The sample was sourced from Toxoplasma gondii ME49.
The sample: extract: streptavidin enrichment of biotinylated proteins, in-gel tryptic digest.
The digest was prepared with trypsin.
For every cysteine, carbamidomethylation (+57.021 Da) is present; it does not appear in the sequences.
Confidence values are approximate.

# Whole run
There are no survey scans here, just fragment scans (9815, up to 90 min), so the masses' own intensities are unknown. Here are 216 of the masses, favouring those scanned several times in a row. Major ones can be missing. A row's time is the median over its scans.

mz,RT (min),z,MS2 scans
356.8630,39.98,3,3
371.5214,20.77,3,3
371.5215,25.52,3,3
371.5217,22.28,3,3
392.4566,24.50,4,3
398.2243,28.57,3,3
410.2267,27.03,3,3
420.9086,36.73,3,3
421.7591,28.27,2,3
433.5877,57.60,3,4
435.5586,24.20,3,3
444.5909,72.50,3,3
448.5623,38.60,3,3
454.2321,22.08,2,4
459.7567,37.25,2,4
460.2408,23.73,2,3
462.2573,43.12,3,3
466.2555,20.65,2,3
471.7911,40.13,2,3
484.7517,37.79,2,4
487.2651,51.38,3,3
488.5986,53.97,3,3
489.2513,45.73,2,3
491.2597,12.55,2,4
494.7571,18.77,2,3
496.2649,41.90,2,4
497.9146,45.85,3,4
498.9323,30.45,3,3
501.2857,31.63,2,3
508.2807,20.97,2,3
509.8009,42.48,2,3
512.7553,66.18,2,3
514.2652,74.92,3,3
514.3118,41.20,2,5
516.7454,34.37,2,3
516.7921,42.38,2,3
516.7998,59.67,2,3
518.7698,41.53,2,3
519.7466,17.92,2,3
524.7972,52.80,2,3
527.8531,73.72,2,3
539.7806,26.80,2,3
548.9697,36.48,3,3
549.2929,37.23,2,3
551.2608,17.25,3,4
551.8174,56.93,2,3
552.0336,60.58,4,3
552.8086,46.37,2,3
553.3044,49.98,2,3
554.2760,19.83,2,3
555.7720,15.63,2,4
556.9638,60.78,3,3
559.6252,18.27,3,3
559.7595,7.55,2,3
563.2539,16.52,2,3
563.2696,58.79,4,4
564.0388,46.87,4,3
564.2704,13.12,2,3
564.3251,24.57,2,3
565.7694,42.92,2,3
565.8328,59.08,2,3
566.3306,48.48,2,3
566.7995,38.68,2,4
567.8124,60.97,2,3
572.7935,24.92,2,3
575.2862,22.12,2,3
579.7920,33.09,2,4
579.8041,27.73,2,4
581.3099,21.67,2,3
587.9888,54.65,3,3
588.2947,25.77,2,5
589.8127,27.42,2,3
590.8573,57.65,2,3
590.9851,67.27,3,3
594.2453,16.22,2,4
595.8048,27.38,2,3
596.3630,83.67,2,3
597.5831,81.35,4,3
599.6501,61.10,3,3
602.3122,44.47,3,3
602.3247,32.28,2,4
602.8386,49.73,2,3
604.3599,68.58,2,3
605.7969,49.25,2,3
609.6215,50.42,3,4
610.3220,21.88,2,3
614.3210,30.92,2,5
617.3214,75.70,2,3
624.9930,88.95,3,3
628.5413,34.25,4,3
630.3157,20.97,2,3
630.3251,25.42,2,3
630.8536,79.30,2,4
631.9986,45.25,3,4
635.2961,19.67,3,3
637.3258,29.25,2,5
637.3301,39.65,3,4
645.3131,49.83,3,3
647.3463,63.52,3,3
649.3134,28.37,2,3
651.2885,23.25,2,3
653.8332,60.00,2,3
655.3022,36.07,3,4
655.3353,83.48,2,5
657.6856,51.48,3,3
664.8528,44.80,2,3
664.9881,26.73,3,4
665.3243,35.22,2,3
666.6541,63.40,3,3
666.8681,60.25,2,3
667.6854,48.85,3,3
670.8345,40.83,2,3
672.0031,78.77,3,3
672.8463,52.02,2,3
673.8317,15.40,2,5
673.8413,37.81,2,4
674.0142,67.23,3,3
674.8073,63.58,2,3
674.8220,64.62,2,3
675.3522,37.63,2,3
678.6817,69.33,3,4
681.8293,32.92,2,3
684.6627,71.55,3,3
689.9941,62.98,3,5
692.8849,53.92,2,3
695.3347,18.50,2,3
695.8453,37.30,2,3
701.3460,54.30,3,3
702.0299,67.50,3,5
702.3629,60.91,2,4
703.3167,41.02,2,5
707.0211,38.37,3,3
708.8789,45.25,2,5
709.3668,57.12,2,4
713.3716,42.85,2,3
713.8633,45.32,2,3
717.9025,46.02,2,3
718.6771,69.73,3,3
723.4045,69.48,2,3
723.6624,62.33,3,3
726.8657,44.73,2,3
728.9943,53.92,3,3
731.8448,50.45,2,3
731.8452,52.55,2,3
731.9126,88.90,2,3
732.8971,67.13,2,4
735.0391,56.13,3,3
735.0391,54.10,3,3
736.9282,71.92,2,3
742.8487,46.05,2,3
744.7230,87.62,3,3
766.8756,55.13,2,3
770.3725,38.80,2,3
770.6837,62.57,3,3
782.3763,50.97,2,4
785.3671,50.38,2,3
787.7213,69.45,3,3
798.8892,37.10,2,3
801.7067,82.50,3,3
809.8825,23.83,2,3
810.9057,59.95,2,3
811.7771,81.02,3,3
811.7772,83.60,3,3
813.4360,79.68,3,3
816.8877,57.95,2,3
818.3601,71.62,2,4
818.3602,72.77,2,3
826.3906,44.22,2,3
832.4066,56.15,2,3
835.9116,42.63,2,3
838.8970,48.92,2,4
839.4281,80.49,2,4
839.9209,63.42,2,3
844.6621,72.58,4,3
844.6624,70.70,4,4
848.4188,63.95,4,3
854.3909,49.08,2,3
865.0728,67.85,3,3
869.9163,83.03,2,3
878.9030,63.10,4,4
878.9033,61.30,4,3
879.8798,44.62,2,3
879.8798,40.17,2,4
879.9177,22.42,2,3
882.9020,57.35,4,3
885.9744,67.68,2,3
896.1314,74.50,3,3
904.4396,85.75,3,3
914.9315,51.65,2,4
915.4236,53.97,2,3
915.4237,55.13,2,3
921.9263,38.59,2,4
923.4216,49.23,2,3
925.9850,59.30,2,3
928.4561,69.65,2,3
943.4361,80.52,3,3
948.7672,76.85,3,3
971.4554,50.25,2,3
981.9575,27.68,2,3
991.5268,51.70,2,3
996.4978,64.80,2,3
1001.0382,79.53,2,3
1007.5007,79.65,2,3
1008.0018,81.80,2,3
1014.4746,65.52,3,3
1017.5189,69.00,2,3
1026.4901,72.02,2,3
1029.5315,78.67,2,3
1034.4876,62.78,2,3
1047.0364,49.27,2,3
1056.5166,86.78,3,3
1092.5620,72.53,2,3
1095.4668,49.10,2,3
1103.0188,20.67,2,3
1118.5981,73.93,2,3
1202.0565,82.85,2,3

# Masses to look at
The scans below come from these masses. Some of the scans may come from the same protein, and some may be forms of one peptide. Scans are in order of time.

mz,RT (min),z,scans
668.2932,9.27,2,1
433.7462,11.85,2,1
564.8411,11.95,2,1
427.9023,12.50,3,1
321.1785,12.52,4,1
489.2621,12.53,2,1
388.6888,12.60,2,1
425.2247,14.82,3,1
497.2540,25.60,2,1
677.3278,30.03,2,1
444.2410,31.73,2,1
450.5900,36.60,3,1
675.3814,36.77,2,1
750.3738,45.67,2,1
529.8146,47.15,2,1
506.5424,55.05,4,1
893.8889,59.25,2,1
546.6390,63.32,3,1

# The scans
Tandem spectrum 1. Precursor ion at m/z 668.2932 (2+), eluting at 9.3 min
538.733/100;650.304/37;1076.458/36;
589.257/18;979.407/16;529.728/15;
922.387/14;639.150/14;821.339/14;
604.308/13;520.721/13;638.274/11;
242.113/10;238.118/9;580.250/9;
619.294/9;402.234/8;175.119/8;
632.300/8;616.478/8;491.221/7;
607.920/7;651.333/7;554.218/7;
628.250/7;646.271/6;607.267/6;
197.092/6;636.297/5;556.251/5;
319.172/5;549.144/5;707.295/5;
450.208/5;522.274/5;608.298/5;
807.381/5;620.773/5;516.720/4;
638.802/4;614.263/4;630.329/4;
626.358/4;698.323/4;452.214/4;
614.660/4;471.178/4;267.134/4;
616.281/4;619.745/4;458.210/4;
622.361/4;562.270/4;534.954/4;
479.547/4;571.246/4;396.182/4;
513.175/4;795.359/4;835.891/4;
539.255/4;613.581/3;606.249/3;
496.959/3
Leading candidate: ASTPGTGGTDGDGSR
ID confidence: confident, 99%
Peak identities: y1 (175.119), b3-H2O (242.113), y3 (319.172), y5 (491.221), y12-H2O²⁺ (529.728), y12²⁺ (538.733), y13-H2O²⁺ (580.250), y13²⁺ (589.257), y6 (606.249), y7 (707.295), y9 (821.339), y10 (922.387), y11 (979.407), y12 (1076.458)

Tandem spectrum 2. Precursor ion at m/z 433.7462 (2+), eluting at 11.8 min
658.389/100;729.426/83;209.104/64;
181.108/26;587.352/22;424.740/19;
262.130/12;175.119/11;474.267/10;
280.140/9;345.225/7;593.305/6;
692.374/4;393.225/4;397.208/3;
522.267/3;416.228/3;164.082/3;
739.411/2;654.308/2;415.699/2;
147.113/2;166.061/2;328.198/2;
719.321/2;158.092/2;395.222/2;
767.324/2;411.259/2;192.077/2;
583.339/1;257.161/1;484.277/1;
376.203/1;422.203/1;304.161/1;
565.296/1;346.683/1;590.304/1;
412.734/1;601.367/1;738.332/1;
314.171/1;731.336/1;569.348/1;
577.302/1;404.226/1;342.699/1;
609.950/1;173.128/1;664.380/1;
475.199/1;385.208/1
Leading candidate: HAALEAVR
ID confidence: confident, 99%
Peak identities: y1-NH3 (158.092), y1 (175.119), a2 (181.108), b2 (209.104), y2-NH3 (257.161), b3-H2O (262.130), b3 (280.140), internal ALE (314.171), y3-NH3 (328.198), y3 (345.225), internal AALE (385.208), b4 (393.225), precursor-H2O²⁺ (424.740), y4 (474.267), b5 (522.267), y5 (587.352), b6 (593.305), y6 (658.389), a7 (664.380), b7 (692.374), y7 (729.426)

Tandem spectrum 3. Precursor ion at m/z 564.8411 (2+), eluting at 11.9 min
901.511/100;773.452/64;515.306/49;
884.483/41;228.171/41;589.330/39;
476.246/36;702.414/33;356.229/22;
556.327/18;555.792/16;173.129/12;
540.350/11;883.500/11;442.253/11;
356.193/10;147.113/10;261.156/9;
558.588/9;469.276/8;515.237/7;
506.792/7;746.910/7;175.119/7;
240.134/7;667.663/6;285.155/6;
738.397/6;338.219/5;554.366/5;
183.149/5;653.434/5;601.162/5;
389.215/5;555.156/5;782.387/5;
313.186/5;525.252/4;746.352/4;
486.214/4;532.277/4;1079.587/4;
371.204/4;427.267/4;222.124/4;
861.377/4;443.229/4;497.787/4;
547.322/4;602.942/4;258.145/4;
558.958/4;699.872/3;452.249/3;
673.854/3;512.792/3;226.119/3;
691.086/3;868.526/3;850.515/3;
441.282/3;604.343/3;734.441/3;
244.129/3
Leading candidate: VKQALLSQNK
ID confidence: confident, 99%
Peak identities: y1 (147.113), b2 (228.171), y2-NH3 (244.129), y2 (261.156), internal QAL (313.186), b3-H2O (338.219), b3 (356.229), y3-H2O (371.204), y3 (389.215), b4 (427.267), internal KQAL (441.282), y8-H2O²⁺ (442.253), y4 (476.246), y9-NH3²⁺ (506.792), y9²⁺ (515.306), b5 (540.350), precursor-NH3²⁺ (556.327), y5 (589.330), b6 (653.434), y6 (702.414), y7 (773.452), b8-H2O (850.515), b8 (868.526), y8-H2O (883.500), y8-NH3 (884.483), y8 (901.511)

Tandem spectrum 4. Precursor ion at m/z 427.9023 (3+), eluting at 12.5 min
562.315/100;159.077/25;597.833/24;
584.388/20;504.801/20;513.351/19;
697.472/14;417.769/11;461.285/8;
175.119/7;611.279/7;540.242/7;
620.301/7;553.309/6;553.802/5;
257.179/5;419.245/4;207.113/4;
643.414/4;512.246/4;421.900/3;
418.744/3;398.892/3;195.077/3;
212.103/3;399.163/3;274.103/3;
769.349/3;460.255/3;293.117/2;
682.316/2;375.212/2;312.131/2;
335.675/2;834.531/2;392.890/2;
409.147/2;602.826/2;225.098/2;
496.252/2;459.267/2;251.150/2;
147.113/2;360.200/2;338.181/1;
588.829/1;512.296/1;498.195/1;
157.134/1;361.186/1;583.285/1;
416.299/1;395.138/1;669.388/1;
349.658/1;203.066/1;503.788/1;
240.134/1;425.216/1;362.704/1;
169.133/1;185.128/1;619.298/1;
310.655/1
Leading candidate: SADSSHLAPLKR
ID confidence: confident, 99%
Peak identities: internal LA-CO (157.134), b2 (159.077), y1 (175.119), internal LA (185.128), internal DS (203.066), internal SH (225.098), internal HL (251.150), y4²⁺ (257.179), b3 (274.103), b6²⁺ (293.117), internal SSH (312.131), internal SHL (338.181), b7²⁺ (349.658), y10³⁺ (375.212), y11³⁺ (398.892), y3 (416.299), y7²⁺ (417.769), precursor-H2O³⁺ (421.900), internal SSHL (425.216), y8²⁺ (461.285), y9²⁺ (504.801), y4 (513.351), y10-H2O²⁺ (553.309), y10-NH3²⁺ (553.802), y10²⁺ (562.315), y5 (584.388), y11-H2O²⁺ (588.829), y11²⁺ (597.833), y6 (697.472), b8 (769.349), y7 (834.531)

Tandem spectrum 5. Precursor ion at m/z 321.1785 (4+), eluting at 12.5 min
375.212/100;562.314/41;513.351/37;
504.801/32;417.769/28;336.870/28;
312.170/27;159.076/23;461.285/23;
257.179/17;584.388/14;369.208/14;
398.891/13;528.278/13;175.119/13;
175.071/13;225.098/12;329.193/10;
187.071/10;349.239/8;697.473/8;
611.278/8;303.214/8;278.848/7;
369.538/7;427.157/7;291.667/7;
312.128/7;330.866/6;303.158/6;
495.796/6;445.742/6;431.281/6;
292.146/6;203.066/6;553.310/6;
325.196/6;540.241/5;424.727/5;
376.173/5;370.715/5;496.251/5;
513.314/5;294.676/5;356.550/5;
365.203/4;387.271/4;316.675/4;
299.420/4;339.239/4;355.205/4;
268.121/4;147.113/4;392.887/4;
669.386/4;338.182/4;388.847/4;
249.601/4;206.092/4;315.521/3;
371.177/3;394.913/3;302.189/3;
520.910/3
The same neutral mass as scan 4, at another charge and at about the same time. The peaks in common include that scan's y5, y6, y7²⁺, y8²⁺, y9²⁺, y10²⁺, y10³⁺ and y11³⁺.
Leading candidate: SADSSHLAPLKR
ID confidence: confident, 99%
Peak identities: b2 (159.076), internal SS (175.071), y1 (175.119), internal AD (187.071), internal DS (203.066), internal SH (225.098), y4²⁺ (257.179), y7³⁺ (278.848), y11⁴⁺ (299.420), y2 (303.214), internal SSH (312.128), precursor-H2O⁴⁺ (316.675), y9³⁺ (336.870), internal SHL (338.182), internal PLK (339.239), y6²⁺ (349.239), y10³⁺ (375.212), b8-H2O²⁺ (376.173), y11³⁺ (398.891), y7²⁺ (417.769), internal DSSH (427.157), y8²⁺ (461.285), y9-H2O²⁺ (495.796), y9²⁺ (504.801), y4 (513.351), y10-H2O²⁺ (553.310), y10²⁺ (562.314), y5 (584.388), y6 (697.473)

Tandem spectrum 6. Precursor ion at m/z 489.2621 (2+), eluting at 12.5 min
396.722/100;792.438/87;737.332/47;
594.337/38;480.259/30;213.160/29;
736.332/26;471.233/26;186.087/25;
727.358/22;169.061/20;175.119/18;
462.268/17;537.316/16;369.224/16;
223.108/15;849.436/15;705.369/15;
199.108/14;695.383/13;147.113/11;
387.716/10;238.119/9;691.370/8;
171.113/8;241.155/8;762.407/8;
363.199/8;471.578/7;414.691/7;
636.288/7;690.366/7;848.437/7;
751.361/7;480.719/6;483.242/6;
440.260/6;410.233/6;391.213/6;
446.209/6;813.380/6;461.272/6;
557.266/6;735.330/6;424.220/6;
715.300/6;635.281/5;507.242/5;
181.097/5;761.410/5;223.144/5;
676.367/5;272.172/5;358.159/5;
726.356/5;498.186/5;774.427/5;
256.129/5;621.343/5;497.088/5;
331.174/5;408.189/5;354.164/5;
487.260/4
Leading candidate: GQPTGPAPPR
ID confidence: confident, 99%
Peak identities: b2-NH3 (169.061), internal PT-CO (171.113), y1 (175.119), internal PT-H2O (181.097), b2 (186.087), internal PT (199.108), internal PTG-H2O (238.119), internal PTG (256.129), y2 (272.172), y3 (369.224), y8-H2O²⁺ (387.716), y8²⁺ (396.722), internal PTGPA (424.220), y4 (440.260), precursor-H2O²⁺ (480.259), y5 (537.316), y6 (594.337), y7 (695.383), y8-H2O (774.427), y8 (792.438)

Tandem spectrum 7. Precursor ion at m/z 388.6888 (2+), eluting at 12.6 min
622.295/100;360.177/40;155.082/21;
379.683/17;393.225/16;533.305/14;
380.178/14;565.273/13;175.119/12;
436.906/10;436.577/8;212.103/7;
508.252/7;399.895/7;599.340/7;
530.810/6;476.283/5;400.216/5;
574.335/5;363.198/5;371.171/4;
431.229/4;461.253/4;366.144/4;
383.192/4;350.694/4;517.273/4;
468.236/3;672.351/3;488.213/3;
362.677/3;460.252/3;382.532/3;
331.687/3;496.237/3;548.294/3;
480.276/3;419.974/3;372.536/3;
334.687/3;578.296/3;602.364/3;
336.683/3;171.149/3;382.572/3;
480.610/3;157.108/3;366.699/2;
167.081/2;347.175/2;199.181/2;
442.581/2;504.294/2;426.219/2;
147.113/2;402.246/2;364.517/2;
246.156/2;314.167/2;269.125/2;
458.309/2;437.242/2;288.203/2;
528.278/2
Leading candidate: GPGGDFAR
ID confidence: confident, 99%
Peak identities: b2 (155.082), y1-H2O (157.108), y1 (175.119), b3 (212.103), y2 (246.156), b4 (269.125), y7²⁺ (360.177), b5-H2O (366.144), precursor-H2O²⁺ (379.683), precursor-NH3²⁺ (380.178), y3 (393.225), y4 (508.252), y5 (565.273), y6 (622.295)

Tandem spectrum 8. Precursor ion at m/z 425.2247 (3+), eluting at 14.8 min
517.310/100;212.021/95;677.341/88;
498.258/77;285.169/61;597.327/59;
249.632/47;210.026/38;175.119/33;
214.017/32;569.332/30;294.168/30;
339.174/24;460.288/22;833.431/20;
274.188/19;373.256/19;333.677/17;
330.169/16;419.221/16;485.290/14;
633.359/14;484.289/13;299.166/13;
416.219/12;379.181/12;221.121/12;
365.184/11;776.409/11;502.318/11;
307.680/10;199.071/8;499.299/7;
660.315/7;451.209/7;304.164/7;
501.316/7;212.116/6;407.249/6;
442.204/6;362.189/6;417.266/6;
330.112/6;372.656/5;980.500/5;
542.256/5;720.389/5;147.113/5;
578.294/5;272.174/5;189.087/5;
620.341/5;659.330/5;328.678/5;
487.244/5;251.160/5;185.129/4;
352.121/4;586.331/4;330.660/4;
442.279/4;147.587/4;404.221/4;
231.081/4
Leading candidate: RHFGVCGSVVR
ID confidence: confident, 99%
Peak identities: b2²⁺ (147.587), y1 (175.119), b3-H2O²⁺ (212.116), b3²⁺ (221.121), b4²⁺ (249.632), y2 (274.188), b2 (294.168), b5²⁺ (299.166), internal FGV (304.164), y6-H2O²⁺ (330.169), y6-NH3²⁺ (330.660), y6²⁺ (339.174), y3 (373.256), b6²⁺ (379.181), precursor-H2O³⁺ (419.221), b8-H2O²⁺ (442.204), y4-H2O (442.279), b8²⁺ (451.209), y4 (460.288), b4 (498.258), y5-H2O (499.299), y5 (517.310), a5 (569.332), b5 (597.327), y6-H2O (659.330), y6-NH3 (660.315), y6 (677.341), y7 (776.409), y8 (833.431), y9 (980.500)

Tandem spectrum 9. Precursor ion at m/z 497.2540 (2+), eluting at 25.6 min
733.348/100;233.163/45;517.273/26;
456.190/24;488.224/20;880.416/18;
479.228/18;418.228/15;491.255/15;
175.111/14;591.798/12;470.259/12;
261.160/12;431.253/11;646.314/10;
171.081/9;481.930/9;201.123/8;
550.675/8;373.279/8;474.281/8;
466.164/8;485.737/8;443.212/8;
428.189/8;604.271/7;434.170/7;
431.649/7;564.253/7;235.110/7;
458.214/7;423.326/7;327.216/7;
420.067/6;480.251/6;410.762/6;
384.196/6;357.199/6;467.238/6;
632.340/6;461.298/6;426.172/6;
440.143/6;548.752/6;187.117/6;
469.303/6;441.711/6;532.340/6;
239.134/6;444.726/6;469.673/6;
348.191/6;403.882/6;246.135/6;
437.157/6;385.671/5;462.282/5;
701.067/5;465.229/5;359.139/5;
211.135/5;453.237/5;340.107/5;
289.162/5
Leading candidate: LFSEVENR
ID confidence: confident, 99%
Peak identities: a2 (233.163), b2 (261.160), y2 (289.162), b3 (348.191), y4 (517.273), y5 (646.314), y6 (733.348), y7 (880.416)

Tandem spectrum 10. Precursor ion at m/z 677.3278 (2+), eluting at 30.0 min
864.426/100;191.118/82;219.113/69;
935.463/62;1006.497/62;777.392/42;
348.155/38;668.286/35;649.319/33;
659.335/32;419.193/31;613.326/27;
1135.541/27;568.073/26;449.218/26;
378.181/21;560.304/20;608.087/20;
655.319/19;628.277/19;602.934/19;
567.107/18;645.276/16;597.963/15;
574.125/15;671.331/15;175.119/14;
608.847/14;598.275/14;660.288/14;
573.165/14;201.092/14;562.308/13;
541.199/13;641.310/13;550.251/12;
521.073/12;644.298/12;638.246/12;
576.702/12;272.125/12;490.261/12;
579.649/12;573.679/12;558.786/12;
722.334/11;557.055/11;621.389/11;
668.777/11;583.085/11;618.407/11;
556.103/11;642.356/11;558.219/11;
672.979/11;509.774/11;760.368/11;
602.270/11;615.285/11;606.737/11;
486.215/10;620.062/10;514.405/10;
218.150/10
Leading candidate: AFEAASQSLACAK
ID confidence: confident, 99%
Peak identities: a2 (191.118), y2 (218.150), b2 (219.113), internal EAA (272.125), b3 (348.155), y3 (378.181), b4 (419.193), y4 (449.218), y7-NH3 (760.368), y7 (777.392), y8 (864.426), y9 (935.463), y10 (1006.497), y11 (1135.541)

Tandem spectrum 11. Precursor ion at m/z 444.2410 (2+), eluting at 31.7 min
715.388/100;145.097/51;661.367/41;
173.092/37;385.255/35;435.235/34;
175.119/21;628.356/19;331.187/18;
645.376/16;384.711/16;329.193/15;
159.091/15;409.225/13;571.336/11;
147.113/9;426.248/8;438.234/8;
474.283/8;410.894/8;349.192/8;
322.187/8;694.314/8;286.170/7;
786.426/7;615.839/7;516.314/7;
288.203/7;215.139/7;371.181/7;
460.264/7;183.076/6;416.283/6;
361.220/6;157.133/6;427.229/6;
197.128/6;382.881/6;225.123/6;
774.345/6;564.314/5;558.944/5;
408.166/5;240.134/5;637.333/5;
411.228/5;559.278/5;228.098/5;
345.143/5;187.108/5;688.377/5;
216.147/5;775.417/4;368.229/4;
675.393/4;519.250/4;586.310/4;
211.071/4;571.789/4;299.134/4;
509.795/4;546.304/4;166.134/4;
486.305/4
Leading candidate: TASGWPLR
ID confidence: confident, 99%
Peak identities: a2 (145.097), imm. W (159.091), b2 (173.092), y1 (175.119), y4²⁺ (286.170), y2 (288.203), b4-H2O (299.134), y6-H2O²⁺ (349.192), y3-NH3 (368.229), y7-H2O²⁺ (384.711), y3 (385.255), precursor-H2O²⁺ (435.235), y4 (571.336), y5 (628.356), y6 (715.388), y7 (786.426)

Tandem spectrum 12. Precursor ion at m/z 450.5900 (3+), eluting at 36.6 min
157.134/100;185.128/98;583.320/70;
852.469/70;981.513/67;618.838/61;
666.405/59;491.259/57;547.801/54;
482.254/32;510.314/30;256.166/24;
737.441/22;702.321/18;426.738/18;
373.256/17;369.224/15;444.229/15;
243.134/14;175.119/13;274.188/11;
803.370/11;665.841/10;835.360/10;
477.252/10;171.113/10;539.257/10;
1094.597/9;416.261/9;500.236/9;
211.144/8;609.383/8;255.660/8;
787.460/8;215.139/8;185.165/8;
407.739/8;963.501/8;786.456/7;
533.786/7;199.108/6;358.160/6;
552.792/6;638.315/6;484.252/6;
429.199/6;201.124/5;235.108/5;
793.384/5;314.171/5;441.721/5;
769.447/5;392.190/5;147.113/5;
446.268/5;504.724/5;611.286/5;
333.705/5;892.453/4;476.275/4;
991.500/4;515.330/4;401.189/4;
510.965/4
Leading candidate: IAALEDAGVHVVR
ID confidence: confident, 99%
Peak identities: a2 (157.134), y1 (175.119), b2 (185.128), internal LE-CO (215.139), internal LE (243.134), y4²⁺ (255.660), b3 (256.166), y2 (274.188), internal ALE (314.171), y6²⁺ (333.705), internal LED (358.160), y7²⁺ (369.224), y3 (373.256), y8²⁺ (426.738), internal ALED (429.199), y9-H2O²⁺ (482.254), y9²⁺ (491.259), y4 (510.314), y10²⁺ (547.801), y11²⁺ (583.320), y5 (609.383), y12²⁺ (618.838), y6 (666.405), y7 (737.441), y8 (852.469), y9-H2O (963.501), y9 (981.513), y10 (1094.597)

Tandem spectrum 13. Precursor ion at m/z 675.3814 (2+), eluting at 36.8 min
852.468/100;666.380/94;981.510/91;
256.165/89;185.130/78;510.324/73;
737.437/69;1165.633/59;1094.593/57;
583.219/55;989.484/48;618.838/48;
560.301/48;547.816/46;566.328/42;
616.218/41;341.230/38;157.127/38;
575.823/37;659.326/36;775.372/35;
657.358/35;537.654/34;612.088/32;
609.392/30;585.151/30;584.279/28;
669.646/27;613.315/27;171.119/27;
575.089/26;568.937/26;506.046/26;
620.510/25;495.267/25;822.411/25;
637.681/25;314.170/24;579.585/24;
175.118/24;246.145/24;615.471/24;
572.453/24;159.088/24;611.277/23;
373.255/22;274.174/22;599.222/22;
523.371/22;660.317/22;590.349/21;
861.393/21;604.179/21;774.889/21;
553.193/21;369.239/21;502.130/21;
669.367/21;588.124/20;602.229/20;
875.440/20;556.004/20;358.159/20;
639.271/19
The same neutral mass as scan 12, at another charge and at about the same time. The peaks in common include scan 12's b3, y1, y3, y7, y8, y9, y10 and y12²⁺.
Leading candidate: IAALEDAGVHVVR
ID confidence: confident, 99%
Peak identities: y1 (175.118), b2 (185.130), b3 (256.165), internal ALE (314.170), internal LED (358.159), y3 (373.255), b6 (613.315), y12²⁺ (618.838), precursor-H2O²⁺ (666.380), y7 (737.437), y8 (852.468), y9 (981.510), y10 (1094.593), y11 (1165.633)

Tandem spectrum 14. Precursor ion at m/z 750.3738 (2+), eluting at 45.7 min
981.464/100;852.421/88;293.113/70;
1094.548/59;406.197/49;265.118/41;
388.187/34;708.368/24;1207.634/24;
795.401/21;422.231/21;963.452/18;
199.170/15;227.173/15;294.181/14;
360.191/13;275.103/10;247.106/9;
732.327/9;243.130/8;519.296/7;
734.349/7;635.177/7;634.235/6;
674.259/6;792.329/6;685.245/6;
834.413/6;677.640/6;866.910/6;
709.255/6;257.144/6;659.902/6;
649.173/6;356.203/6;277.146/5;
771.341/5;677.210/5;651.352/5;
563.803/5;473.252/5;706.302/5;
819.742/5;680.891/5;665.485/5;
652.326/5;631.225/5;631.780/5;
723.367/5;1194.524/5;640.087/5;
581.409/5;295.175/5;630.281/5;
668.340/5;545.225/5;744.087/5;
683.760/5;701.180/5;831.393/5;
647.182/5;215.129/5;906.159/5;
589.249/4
Leading candidate: EYLLEGSGTQGAFK
ID confidence: confident, 99%
Peak identities: a2 (265.118), b2-H2O (275.103), b2 (293.113), y2 (294.181), b3-H2O (388.187), b3 (406.197), y6 (651.352), y7 (708.368), y8 (795.401), b8-H2O (831.393), y9-H2O (834.413), y9 (852.421), y10-H2O (963.452), y10 (981.464), y11 (1094.548), y12 (1207.634)

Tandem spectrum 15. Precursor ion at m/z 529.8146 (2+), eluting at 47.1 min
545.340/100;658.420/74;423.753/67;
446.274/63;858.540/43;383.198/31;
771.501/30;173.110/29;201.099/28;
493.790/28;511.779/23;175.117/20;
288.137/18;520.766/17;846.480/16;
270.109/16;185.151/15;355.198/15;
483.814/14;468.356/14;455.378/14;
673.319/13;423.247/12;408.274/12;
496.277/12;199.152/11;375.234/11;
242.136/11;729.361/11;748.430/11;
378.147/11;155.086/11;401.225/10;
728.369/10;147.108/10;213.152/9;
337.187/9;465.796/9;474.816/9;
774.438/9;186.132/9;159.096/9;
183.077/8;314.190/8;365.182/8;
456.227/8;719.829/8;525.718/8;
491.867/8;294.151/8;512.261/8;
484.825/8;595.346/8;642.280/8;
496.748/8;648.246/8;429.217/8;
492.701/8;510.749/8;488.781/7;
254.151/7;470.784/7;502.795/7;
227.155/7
Leading candidate: EASLLVASIR
ID confidence: confident, 99%
Peak identities: y1 (175.117), b2-H2O (183.077), b3-H2O (270.109), y3 (375.234), b4-H2O (383.198), y4 (446.274), b5-H2O (496.277), y5 (545.340), b6-H2O (595.346), y6 (658.420), y7 (771.501), y8 (858.540)

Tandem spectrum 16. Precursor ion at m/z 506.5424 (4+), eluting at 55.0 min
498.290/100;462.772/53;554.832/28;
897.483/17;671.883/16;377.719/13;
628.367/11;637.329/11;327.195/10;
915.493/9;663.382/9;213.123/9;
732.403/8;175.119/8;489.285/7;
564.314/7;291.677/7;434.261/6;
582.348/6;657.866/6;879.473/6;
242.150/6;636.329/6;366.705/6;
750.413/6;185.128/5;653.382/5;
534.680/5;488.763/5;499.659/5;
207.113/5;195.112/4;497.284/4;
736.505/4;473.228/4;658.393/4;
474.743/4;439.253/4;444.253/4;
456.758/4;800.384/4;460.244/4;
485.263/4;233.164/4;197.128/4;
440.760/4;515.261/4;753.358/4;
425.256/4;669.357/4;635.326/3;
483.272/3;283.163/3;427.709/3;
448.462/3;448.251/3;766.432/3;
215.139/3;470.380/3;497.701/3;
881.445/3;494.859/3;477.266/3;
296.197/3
Leading candidate: EQKPVVSFIAGLTAPPGRR
ID confidence: confident, 99%
Peak identities: y1 (175.119), internal IA (185.128), internal PP (195.112), internal PV (197.128), internal LT (215.139), internal IAG (242.150), y5-NH3²⁺ (283.163), y5²⁺ (291.677), internal PVV (296.197), y6²⁺ (327.195), y7²⁺ (377.719), y8-H2O²⁺ (425.256), y8²⁺ (434.261), y9²⁺ (462.772), y10-H2O²⁺ (489.285), y10²⁺ (498.290), y11²⁺ (554.832), b5-H2O (564.314), y5 (582.348), y12²⁺ (628.367), y6 (653.382), b6-H2O (663.382), y13²⁺ (671.883), b7-H2O (750.413), b8-H2O (897.483), b8 (915.493)

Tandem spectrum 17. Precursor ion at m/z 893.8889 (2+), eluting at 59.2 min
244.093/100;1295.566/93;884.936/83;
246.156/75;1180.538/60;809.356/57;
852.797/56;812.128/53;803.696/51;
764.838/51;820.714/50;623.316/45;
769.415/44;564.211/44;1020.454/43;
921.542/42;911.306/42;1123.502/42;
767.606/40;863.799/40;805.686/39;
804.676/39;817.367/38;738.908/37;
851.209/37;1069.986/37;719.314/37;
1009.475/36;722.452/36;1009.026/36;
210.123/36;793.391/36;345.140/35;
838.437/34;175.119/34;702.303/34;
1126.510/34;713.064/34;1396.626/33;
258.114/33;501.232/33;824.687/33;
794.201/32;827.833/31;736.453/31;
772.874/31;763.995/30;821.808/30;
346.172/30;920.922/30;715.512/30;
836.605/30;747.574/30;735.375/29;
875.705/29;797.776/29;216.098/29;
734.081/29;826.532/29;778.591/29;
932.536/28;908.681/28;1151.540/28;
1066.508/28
Leading candidate: DGAFTN(+0.98)GGGAEWYVDAR
ID confidence: probable, 90%
Peak identities: y1 (175.119), a3 (216.098), b3 (244.093), y2 (246.156), y5 (623.316), y8 (1009.475), y11 (1180.538), y12 (1295.566), y13 (1396.626)

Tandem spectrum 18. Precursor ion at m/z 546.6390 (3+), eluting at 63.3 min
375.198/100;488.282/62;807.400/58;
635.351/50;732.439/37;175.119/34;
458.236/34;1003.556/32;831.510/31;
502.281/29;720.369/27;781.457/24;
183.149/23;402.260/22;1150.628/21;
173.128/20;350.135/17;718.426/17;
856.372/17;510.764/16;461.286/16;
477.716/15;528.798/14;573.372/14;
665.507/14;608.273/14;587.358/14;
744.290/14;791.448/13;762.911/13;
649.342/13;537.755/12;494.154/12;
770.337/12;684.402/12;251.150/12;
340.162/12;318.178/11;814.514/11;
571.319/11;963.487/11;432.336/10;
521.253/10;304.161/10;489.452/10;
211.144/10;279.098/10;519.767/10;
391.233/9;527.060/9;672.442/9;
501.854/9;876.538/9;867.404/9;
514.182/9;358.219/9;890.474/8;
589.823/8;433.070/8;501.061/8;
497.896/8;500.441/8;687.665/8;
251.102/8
Leading candidate: LPIHITGVGDFIAER
ID confidence: confident, 99%
Peak identities: y1 (175.119), a2 (183.149), b2 (211.144), internal IH (251.150), y2 (304.161), y5²⁺ (318.178), y3 (375.198), b4 (461.286), y4 (488.282), b10²⁺ (502.281), y5 (635.351), b7 (732.439), y14²⁺ (762.911), y7 (807.400), b8 (831.510), y9 (963.487), b10 (1003.556), b11 (1150.628)
Further peaks fit a co-eluting peptide: DYAAVLTALR (2+, m/z 546.81): b2 (279.098), b3 (350.135), y5 (573.372), y6 (672.442), y8 (814.514)

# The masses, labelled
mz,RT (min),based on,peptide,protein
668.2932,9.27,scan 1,ASTPGTGGTDGDGSR,PLU-1 family protein (S8F7G4)
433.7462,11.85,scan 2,HAALEAVR,RNA recognition motif-containing protein (A0A125YMV8)
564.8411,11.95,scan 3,VKQALLSQNK,SCSA
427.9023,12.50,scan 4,SADSSHLAPLKR,PLU-1 family protein (S8F7G4)
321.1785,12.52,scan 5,SADSSHLAPLKR,PLU-1 family protein (S8F7G4)
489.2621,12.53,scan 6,GQPTGPAPPR,RNA recognition motif-containing protein (A0A125YMV8)
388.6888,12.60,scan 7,GPGGDFAR,RNA recognition motif-containing protein (A0A125YMV8)
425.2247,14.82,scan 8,RHFGVCGSVVR,RNA recognition motif-containing protein (A0A125YMV8)
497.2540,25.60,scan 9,LFSEVENR,PLU-1 family protein (S8F7G4)
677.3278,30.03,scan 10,AFEAASQSLACAK,PLU-1 family protein (S8F7G4)
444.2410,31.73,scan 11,TASGWPLR,PLU-1 family protein (S8F7G4)
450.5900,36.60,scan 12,IAALEDAGVHVVR,SCSA
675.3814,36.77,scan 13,IAALEDAGVHVVR,SCSA
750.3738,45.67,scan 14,EYLLEGSGTQGAFK,RNA recognition motif-containing protein (A0A125YMV8)
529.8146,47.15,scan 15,EASLLVASIR,PLU-1 family protein (S8F7G4)
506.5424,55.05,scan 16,EQKPVVSFIAGLTAPPGRR,SCSA
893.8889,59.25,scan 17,DGAFTN(+0.98)GGGAEWYVDAR,RNA recognition motif-containing protein (A0A125YMV8)
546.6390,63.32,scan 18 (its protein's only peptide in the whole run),LPIHITGVGDFIAER,"Ribosome biogenesis protein, putative (S8EWC2) (rests on one peptide)"

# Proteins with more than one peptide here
- Scans 1, 4, 5, 9, 10, 11 and 15: 6 peptides of PLU-1 family protein (TGME49_253750, S8F7G4). These scans cover residues 3923-3934, 4289-4301, 5831-5845, 5957-5964, 6540-6547 and 7084-7093 of its 8088 residues.
- Scans 2, 6, 7, 8, 14 and 17: 6 peptides of RNA recognition motif-containing protein (TGME49_305850, A0A125YMV8). These scans cover residues 71-84, 123-133, 176-193, 250-266 and 348-355 of its 372 residues.
- Scans 3, 12, 13 and 16: 3 peptides of Succinate--CoA ligase [ADP-forming] subunit alpha, mitochondrial (SCSA, A0A125YS60). These scans cover residues 144-153, 265-283 and 302-314 of its 333 residues.